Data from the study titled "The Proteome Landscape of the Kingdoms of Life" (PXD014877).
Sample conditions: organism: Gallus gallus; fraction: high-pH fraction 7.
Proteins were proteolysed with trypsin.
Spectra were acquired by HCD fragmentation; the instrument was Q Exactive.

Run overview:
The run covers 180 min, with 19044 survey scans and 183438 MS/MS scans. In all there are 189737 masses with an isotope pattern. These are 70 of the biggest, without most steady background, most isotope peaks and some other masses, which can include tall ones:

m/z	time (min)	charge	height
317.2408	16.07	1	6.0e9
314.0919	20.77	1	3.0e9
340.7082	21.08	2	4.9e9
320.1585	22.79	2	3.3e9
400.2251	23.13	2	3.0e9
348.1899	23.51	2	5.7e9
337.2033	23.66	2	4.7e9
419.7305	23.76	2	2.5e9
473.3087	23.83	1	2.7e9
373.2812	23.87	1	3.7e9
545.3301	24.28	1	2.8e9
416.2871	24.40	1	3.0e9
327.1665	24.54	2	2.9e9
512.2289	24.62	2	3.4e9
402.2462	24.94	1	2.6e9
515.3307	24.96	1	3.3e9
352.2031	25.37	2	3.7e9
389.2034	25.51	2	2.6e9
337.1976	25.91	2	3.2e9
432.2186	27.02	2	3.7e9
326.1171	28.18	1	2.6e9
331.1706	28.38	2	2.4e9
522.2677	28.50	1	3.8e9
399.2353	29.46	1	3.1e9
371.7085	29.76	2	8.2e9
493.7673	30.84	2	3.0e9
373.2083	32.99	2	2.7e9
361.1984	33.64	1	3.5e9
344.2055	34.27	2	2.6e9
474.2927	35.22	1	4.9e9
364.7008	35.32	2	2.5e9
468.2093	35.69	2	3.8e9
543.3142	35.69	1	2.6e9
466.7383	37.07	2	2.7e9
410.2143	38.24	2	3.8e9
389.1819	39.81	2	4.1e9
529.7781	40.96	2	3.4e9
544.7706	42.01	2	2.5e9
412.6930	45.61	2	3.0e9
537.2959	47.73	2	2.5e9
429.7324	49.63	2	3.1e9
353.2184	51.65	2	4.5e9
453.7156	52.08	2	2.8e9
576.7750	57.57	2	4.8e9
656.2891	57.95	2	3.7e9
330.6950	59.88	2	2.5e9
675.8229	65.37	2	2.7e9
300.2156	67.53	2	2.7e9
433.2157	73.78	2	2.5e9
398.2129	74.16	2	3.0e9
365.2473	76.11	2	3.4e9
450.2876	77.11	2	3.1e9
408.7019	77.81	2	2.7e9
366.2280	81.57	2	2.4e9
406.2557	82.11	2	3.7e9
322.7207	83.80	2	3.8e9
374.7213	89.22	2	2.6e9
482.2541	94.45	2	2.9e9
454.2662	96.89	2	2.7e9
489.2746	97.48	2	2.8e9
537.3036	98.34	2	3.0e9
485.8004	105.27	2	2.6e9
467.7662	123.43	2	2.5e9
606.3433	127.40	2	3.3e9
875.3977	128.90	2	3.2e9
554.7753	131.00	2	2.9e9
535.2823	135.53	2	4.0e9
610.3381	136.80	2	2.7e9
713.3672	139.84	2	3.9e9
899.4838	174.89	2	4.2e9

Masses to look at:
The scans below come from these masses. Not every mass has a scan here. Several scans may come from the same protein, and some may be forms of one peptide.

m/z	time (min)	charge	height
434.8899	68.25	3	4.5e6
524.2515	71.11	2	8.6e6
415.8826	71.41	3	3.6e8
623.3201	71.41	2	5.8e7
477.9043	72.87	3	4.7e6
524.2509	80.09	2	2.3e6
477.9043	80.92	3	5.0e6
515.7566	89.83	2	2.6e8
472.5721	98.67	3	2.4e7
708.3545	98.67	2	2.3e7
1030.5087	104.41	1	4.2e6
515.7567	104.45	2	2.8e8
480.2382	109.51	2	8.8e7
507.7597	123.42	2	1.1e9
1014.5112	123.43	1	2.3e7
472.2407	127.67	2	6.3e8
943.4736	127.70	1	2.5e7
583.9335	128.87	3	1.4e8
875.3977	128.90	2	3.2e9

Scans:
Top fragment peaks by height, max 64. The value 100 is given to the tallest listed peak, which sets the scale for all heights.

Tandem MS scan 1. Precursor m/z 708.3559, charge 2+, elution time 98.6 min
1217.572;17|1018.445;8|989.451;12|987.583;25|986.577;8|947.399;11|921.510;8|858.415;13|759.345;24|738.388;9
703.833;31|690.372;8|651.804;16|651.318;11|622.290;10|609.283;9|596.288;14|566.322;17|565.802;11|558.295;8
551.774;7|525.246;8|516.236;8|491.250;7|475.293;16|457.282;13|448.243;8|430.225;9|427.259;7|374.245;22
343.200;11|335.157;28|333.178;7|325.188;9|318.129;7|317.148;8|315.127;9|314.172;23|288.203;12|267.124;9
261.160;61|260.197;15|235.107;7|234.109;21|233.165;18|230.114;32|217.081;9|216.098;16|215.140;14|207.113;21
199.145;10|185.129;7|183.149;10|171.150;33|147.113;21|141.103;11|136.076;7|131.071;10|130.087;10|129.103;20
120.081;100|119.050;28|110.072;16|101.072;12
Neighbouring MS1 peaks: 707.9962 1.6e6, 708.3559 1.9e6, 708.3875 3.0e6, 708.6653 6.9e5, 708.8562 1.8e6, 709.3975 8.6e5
Identified fragments: {"333.178": "y2", "491.250": "y4", "622.290": "y5", "759.345": "y6", "858.415": "y7", "989.451": "y8", "551.774": "y9++", "1217.572": "y10", "609.283": "y10++", "199.145": "b2", "314.172": "b3", "427.259": "b4", "558.295": "b5", "171.150": "a2", "110.072": "immonium H"}
Top hit: VVDLMVHMASK[Carbamidomethyl]E
ID confidence: likely

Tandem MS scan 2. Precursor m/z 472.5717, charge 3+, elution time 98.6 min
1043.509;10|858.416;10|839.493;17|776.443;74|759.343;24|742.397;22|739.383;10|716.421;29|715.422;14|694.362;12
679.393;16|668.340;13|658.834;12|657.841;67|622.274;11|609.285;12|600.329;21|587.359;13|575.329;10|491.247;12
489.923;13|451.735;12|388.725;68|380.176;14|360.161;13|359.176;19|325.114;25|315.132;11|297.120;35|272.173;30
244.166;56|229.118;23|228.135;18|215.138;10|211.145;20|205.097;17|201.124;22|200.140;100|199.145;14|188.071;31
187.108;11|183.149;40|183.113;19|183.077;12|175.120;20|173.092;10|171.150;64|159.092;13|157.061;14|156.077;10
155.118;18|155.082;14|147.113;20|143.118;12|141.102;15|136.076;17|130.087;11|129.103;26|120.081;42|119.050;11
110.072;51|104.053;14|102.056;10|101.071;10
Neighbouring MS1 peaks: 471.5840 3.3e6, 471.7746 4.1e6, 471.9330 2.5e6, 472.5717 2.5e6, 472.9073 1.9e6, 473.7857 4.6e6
Identified fragments: {"491.247": "y4", "622.274": "y5", "759.343": "y6", "380.176": "y6++", "858.416": "y7", "609.285": "y10++", "199.145": "b2", "171.150": "a2", "102.056": "immonium E", "104.053": "immonium M", "110.072": "immonium H"}
Top hit: VVDLMVHMASK[Carbamidomethyl]E
ID confidence: unlikely
Runners-up: VVDLMVHMASKE[Carbamidomethyl], unlikely

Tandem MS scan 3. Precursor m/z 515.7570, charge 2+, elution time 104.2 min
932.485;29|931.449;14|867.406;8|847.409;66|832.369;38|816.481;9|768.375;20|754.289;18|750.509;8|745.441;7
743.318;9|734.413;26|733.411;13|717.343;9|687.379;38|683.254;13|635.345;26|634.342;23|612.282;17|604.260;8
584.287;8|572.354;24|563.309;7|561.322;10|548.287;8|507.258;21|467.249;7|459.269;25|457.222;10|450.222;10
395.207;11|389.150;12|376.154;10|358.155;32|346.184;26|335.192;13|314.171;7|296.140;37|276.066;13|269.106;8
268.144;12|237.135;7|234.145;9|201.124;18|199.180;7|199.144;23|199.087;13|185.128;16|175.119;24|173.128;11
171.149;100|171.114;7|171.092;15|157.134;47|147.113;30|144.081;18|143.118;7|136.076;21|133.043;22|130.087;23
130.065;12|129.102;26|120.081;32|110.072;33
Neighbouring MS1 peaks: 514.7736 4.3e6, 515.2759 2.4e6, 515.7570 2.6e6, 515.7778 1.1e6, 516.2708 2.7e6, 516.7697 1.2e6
Identified fragments: {"358.155": "y3", "457.222": "y4", "604.260": "y5", "717.343": "y6", "832.369": "y7", "199.144": "b2", "314.171": "b3", "768.375": "y7-CH4SO", "171.149": "a2", "376.154": "int(DLM[Oxidation])", "110.072": "immonium H"}
Top hit: VVDLM[Oxidation]VHMA
ID confidence: probable

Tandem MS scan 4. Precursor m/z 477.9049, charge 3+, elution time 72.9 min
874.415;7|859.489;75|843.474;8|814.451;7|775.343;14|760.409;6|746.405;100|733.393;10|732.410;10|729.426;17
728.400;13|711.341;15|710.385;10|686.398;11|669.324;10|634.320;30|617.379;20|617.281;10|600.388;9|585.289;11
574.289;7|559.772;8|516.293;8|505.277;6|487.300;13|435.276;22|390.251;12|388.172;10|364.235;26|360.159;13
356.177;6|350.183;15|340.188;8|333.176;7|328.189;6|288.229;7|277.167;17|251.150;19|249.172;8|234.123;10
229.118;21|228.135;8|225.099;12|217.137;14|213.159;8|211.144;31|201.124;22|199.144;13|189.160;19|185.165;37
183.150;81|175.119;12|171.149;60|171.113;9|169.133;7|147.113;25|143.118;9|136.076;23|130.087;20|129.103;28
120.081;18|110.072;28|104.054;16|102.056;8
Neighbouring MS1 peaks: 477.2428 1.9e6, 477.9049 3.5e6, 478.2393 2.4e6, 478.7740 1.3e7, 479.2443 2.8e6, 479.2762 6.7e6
Identified fragments: {"333.176": "y2", "775.343": "y6", "388.172": "y6++", "874.415": "y7", "559.772": "y9++", "617.281": "y10++", "199.144": "b2", "711.341": "y6-CH4SO", "356.177": "y6-CH4SO++", "585.289": "y10-CH4SO++", "634.320": "b11-NH3++", "171.149": "a2", "102.056": "immonium E", "104.054": "immonium M", "110.072": "immonium H"}
Top hit: VVDLMVHM[Oxidation]ASK[Carbamidomethyl]E
ID confidence: unlikely
Runners-up: VVDLMVHM[Oxidation]ASKE[Carbamidomethyl], unlikely

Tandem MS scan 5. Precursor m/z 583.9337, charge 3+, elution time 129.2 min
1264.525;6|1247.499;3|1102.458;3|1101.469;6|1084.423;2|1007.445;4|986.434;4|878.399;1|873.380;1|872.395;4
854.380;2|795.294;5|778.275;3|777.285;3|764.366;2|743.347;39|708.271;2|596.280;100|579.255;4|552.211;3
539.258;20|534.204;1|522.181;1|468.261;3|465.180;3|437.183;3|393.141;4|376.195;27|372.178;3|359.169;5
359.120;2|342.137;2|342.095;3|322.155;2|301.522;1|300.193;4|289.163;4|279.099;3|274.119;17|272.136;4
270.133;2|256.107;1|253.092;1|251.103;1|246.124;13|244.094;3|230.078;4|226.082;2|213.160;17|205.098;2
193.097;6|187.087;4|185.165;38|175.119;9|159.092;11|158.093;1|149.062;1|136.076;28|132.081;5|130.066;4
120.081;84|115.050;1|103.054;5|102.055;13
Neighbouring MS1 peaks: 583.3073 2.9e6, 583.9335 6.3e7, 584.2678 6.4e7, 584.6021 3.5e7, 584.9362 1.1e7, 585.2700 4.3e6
Identified fragments: {"175.119": "y1", "289.163": "y2", "376.195": "y3", "539.258": "y4", "270.133": "y4++", "596.280": "y5", "743.347": "y6", "372.178": "y6++", "872.395": "y7", "986.434": "y8", "1101.469": "y9", "1264.525": "y10", "213.160": "b2", "300.193": "b3", "764.366": "b6", "878.399": "b7", "1007.445": "b8", "158.093": "y1-NH3", "272.136": "y2-NH3", "359.169": "y3-NH3", "579.255": "y5-NH3", "854.380": "y7-H2O", "1247.499": "y10-NH3", "468.261": "b4-H2O", "185.165": "a2", "205.098": "int(FG)", "226.082": "int(NE-H2O)", "230.078": "int(DN)", "244.094": "int(NE)", "246.124": "int(SW-CO)", "251.103": "int(YS)", "256.107": "int(SW-H2O)", "274.119": "int(SW)", "279.099": "int(YD)", "359.120": "int(DNE)", "393.141": "int(YDN)", "437.183": "int(SWY)", "465.180": "int(WYD)", "522.181": "int(YDNE)", "552.211": "int(SWYD)", "102.055": "immonium E", "120.081": "immonium F", "136.076": "immonium Y", "159.092": "immonium W"}
Top hit: LVSWYDNEFGYSNR
ID confidence: confident

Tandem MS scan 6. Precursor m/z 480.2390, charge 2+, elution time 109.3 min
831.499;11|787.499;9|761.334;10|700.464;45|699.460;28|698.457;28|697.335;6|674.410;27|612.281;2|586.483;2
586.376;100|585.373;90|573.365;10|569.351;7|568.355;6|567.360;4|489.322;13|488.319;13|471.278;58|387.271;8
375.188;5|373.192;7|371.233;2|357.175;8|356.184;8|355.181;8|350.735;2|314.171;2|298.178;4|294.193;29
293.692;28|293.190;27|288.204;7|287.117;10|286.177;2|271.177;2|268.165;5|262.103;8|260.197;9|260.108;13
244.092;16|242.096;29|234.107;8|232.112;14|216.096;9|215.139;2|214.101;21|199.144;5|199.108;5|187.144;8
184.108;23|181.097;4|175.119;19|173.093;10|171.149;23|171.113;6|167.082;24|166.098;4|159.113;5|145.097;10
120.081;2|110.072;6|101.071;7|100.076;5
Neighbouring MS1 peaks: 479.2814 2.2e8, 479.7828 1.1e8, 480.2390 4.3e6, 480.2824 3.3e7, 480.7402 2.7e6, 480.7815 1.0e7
Identified fragments: no assignments
Top hit: no peptide assigned

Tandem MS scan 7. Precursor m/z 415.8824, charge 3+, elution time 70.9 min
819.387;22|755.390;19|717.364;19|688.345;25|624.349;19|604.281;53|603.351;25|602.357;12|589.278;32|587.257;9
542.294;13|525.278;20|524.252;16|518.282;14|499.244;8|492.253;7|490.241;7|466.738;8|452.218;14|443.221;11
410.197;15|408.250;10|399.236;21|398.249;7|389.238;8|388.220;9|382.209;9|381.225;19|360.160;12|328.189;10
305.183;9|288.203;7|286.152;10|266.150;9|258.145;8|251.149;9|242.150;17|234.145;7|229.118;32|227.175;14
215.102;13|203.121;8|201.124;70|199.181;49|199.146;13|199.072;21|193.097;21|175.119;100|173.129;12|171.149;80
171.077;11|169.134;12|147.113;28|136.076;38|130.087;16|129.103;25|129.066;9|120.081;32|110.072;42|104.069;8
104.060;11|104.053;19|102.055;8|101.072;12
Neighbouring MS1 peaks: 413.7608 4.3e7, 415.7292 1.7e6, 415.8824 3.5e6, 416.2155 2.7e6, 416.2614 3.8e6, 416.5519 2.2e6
Identified fragments: {"147.113": "y1", "234.145": "y2", "305.183": "y3", "452.218": "y4", "589.278": "y5", "688.345": "y6", "819.387": "y7", "410.197": "y7++", "466.738": "y8++", "524.252": "y9++", "199.146": "b2", "129.103": "y1-H2O", "130.087": "y1-NH3", "388.220": "y4-CH4SO", "525.278": "y5-CH4SO", "624.349": "y6-CH4SO", "755.390": "y7-CH4SO", "492.253": "y9-CH4SO++", "171.149": "a2", "328.189": "int(VDL)", "360.160": "int(DLM)", "104.053": "immonium M", "110.072": "immonium H"}
Top hit: VVDLMVHM[Oxidation]ASK
ID confidence: confident

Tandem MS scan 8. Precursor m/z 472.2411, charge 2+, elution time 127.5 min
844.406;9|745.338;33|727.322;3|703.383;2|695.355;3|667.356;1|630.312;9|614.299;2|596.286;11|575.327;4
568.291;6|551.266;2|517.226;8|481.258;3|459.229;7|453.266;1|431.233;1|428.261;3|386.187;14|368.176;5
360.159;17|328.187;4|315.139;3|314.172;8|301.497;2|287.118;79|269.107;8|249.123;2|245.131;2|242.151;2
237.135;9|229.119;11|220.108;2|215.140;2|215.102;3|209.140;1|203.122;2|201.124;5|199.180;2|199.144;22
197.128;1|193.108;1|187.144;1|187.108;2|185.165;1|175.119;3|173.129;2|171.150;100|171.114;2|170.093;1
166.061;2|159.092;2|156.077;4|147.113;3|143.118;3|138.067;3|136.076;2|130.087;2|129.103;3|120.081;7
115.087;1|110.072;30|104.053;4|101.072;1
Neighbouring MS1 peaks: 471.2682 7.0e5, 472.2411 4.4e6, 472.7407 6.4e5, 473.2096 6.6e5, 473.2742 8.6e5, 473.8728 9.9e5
Relative to scan 3, this peptide measures about 87.03 Da lighter. Shared peaks include scan 3's b2 and b3. Shifted by that mass: that scan's y5 to 517.226 (y4 here), y6 to 630.312 (y5 here), y7 to 745.338 (y6 here).
Identified fragments: {"287.118": "y2", "386.187": "y3", "517.226": "y4", "630.312": "y5", "745.338": "y6", "844.406": "y7", "199.144": "b2", "314.172": "b3", "269.107": "y2-H2O", "368.176": "y3-H2O", "727.322": "y6-H2O", "171.150": "a2", "187.108": "int(VD-CO)", "201.124": "int(DL-CO)", "209.140": "int(VH-CO)", "215.102": "int(VD)", "229.119": "int(DL)", "237.135": "int(VH)", "245.131": "int(LM)", "328.187": "int(VDL)", "360.159": "int(DLM)", "459.229": "int(VDLM)", "481.258": "int(LMVH)", "104.053": "immonium M", "110.072": "immonium H"}
Top hit: VVDLMVHM
ID confidence: confident

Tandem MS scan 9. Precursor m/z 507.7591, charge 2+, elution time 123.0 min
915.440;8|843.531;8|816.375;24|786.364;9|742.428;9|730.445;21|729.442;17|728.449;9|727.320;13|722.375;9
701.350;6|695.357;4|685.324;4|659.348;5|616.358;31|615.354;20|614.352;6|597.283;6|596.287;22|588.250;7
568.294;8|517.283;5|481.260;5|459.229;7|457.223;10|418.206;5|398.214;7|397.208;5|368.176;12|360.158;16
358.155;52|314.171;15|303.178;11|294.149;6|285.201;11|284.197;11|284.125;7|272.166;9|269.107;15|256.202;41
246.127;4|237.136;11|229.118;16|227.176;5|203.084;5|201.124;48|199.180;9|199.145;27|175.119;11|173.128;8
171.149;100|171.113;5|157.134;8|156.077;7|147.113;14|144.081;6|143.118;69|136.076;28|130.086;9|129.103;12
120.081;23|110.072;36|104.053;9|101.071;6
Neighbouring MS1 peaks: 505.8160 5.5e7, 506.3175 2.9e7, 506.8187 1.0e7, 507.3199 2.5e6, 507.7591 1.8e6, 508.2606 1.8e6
Compared with scan 3, this peptide measures about 16.00 Da lighter. Shared peaks include scan 3's b2, b3, y3 and y4. Shifted by that mass: scan 3's y6 to 701.350, y7 to 816.375.
Identified fragments: {"358.155": "y3", "457.223": "y4", "229.118": "y4++", "701.350": "y6", "816.375": "y7", "915.440": "y8", "199.145": "b2", "314.171": "b3", "203.084": "y2-H2O", "171.149": "a2", "360.158": "int(DLM)", "368.176": "int(MVH)", "459.229": "int(VDLM)", "481.260": "int(LMVH)", "104.053": "immonium M", "110.072": "immonium H"}
Top hit: VVDLMVHMA
ID confidence: confident

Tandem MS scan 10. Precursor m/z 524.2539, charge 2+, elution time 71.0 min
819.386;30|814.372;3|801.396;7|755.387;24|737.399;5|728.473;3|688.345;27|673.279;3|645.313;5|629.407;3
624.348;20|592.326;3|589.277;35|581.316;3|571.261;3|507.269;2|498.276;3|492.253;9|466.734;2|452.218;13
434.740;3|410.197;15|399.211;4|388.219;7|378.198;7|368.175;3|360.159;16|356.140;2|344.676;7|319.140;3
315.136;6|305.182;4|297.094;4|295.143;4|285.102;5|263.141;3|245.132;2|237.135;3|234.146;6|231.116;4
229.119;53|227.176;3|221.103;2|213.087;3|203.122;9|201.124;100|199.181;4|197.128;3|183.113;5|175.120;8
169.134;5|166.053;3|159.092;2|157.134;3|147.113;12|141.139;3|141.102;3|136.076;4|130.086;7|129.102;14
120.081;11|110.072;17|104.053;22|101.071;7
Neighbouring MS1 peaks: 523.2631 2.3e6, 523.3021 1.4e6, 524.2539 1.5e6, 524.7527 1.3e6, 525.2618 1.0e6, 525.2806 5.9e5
Against scan 7, this peptide measures about 198.13 Da lighter. Shared peaks include that scan's y2, y3, y4, y5, y6, y7, y7++ and y8++.
Identified fragments: {"147.113": "y1", "234.146": "y2", "305.182": "y3", "452.218": "y4", "589.277": "y5", "295.143": "y5++", "688.345": "y6", "344.676": "y6++", "819.386": "y7", "410.197": "y7++", "466.734": "y8++", "229.119": "b2", "360.159": "b3", "129.102": "y1-H2O", "130.086": "y1-NH3", "388.219": "y4-CH4SO", "571.261": "y5-H2O", "263.141": "y5-CH4SO++", "624.348": "y6-CH4SO", "755.387": "y7-CH4SO", "378.198": "y7-CH4SO++", "434.740": "y8-CH4SO++", "201.124": "a2", "492.253": "p-CH4SO++", "203.122": "int(MV-CO)", "231.116": "int(MV)", "237.135": "int(VH)", "245.132": "int(LM)", "285.102": "int(HM[Oxidation])", "356.140": "int(HM[Oxidation]A)", "368.175": "int(MVH)", "104.053": "immonium M", "110.072": "immonium H"}
Top hit: DLMVHM[Oxidation]ASK
ID confidence: confident

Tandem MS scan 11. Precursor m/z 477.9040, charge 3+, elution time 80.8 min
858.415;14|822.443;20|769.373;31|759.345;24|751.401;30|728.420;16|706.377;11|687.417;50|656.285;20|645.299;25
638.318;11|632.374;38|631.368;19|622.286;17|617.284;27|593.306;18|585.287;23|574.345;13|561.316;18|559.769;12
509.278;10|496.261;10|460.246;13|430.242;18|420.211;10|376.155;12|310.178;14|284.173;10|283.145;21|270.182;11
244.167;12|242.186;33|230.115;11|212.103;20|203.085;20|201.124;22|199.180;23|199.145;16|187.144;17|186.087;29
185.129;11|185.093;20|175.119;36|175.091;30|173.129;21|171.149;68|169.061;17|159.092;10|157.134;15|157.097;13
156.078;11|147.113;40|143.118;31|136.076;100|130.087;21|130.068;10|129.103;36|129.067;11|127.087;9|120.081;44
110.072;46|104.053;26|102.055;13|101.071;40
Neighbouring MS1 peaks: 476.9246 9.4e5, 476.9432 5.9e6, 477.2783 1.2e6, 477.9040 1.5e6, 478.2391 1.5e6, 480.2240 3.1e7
Against scan 7, this peptide measures about 186.06 Da heavier. The peaks in common include scan 7's b2. Moved by the same mass, divided by the ion's charge: that scan's y2 to 420.211 (y3 here), y8++ to 559.769 (y9++ here), y9++ to 617.284 (y10++ here).
Identified fragments: {"420.211": "y3", "622.286": "y5", "759.345": "y6", "858.415": "y7", "559.769": "y9++", "617.284": "y10++", "199.145": "b2", "585.287": "y10-CH4SO++", "171.149": "a2", "102.055": "immonium E", "104.053": "immonium M", "110.072": "immonium H"}
Top hit: VVDLM[Oxidation]VHMASK[Carbamidomethyl]E
ID confidence: possible
Runners-up: VVDLM[Oxidation]VHMASKE[Carbamidomethyl], unlikely

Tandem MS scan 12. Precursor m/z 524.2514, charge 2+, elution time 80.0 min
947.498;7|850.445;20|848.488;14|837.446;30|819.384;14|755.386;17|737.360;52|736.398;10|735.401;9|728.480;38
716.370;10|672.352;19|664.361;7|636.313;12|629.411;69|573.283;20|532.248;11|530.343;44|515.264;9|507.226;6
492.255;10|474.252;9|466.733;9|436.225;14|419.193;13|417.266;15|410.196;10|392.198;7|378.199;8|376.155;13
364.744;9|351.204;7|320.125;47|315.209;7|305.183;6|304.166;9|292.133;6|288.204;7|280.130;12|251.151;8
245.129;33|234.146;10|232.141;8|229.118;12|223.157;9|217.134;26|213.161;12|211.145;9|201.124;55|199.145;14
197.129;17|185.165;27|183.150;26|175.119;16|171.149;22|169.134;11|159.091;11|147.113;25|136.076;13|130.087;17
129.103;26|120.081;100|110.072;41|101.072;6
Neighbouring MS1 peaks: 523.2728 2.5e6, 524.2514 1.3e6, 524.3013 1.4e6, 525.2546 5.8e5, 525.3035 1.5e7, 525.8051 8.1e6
The same precursor as scan 10, but 9 min later. A modification may sit on another residue here, which would move the fragments between the two sites. Recurring here: that scan's b2, y1, y2, y3, y7, y7++ and y8++.
Identified fragments: {"147.113": "y1", "234.146": "y2", "305.183": "y3", "436.225": "y4", "573.283": "y5", "672.352": "y6", "819.384": "y7", "410.196": "y7++", "466.733": "y8++", "229.118": "b2", "376.155": "b3", "129.103": "y1-H2O", "130.087": "y1-NH3", "419.193": "y4-NH3", "755.386": "y7-CH4SO", "378.199": "y7-CH4SO++", "201.124": "a2", "492.255": "p-CH4SO++", "110.072": "immonium H"}
Top hit: DLM[Oxidation]VHMASK
ID confidence: confident

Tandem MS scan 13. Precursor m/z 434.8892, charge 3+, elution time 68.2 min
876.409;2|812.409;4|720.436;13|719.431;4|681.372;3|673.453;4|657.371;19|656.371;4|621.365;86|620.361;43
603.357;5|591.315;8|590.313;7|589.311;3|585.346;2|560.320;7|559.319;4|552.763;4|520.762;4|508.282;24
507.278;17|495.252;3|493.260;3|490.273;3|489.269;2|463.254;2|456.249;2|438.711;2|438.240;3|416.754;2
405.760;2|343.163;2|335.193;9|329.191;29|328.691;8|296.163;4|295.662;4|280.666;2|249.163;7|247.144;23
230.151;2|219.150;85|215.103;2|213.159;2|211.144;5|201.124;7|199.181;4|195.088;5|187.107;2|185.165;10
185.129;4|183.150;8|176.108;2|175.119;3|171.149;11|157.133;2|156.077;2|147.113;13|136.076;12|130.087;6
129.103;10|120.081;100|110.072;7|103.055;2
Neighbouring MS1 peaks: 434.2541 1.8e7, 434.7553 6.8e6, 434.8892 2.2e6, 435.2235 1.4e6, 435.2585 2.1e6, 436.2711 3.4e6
Identified fragments: {"147.113": "y1", "876.409": "y7", "438.711": "y7++", "495.252": "y8++", "552.763": "y9++", "657.371": "b6", "129.103": "y1-H2O", "130.087": "y1-NH3", "681.372": "y6-CH4SO", "812.409": "y7-CH4SO", "463.254": "y8-CH4SO++", "520.762": "y9-CH4SO++", "296.163": "b3-H2O", "171.149": "a2", "110.072": "immonium H"}
Top hit: VVDLMVH[Carbamidomethyl]M[Oxidation]ASK
ID confidence: unlikely
Runners-up: VVDLM[Oxidation]VH[Carbamidomethyl]MASK, unlikely

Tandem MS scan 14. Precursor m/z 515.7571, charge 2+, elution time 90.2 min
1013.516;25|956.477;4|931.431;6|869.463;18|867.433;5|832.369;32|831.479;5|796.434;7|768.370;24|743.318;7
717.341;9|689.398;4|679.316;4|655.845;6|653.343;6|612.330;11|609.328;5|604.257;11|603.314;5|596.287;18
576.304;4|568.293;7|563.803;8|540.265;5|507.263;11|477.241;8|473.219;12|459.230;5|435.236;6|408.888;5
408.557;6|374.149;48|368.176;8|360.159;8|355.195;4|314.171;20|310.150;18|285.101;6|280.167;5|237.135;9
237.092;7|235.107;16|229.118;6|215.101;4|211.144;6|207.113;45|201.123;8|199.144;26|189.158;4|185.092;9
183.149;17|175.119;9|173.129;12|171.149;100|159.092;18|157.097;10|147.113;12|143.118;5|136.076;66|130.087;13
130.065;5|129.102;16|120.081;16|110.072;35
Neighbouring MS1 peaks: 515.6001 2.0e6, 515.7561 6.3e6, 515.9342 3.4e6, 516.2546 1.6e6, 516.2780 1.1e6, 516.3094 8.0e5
The same precursor as scan 3, but 14 min earlier. A modification may sit on another residue here, which would move the fragments between the two sites. The peaks in common include scan 3's b2, b3, y5, y6 and y7.
Identified fragments: {"237.092": "y2", "374.149": "y3", "473.219": "y4", "604.257": "y5", "717.341": "y6", "832.369": "y7", "931.431": "y8", "199.144": "b2", "314.171": "b3", "310.150": "y3-CH4SO", "653.343": "y6-CH4SO", "768.370": "y7-CH4SO", "171.149": "a2", "360.159": "int(DLM)", "368.176": "int(MVH)", "459.230": "int(VDLM)", "110.072": "immonium H"}
Top hit: VVDLMVHM[Oxidation]A
ID confidence: confident

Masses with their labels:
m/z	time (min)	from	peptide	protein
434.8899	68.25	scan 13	VVDLMVH[Carbamidomethyl]M[Oxidation]ASK (only a guess)	GAPDH, if the peptide is right
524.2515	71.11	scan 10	DLMVHM[Oxidation]ASK	GAPDH
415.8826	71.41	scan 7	VVDLMVHM[Oxidation]ASK	GAPDH
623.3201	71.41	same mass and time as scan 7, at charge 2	VVDLMVHM[Oxidation]ASK	GAPDH
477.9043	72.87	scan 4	VVDLMVHM[Oxidation]ASK[Carbamidomethyl]E (only a guess)	GAPDH, if the peptide is right
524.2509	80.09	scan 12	DLM[Oxidation]VHMASK	GAPDH
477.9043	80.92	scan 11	VVDLM[Oxidation]VHMASK[Carbamidomethyl]E (uncertain)	GAPDH, if the peptide is right
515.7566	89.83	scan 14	VVDLMVHM[Oxidation]A	GAPDH
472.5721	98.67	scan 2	VVDLMVHMASK[Carbamidomethyl]E (only a guess)	GAPDH, if the peptide is right
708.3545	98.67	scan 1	VVDLMVHMASK[Carbamidomethyl]E (uncertain)	GAPDH, if the peptide is right
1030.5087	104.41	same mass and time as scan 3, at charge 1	VVDLM[Oxidation]VHMA	GAPDH
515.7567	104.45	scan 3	VVDLM[Oxidation]VHMA	GAPDH
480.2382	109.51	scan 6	unassigned	-
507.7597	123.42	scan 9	VVDLMVHMA	GAPDH
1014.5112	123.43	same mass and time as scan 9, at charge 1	VVDLMVHMA	GAPDH
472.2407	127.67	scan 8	VVDLMVHM	GAPDH
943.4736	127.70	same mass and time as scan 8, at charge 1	VVDLMVHM	GAPDH
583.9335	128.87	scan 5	LVSWYDNEFGYSNR	GAPDH (or a close relative)
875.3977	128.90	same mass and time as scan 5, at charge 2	LVSWYDNEFGYSNR	GAPDH (or a close relative)

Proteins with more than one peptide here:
- Scans 3, 5, 7, 8, 9, 10, 12 and 14: 5 peptides of Glyceraldehyde-3-phosphate dehydrogenase (GAPDH, P00356). These scans cover residues 308-332 of its 333 residues. 1 of the peptides could also come from a close relative. Scans 1, 2, 4, 11 and 13 may belong here too.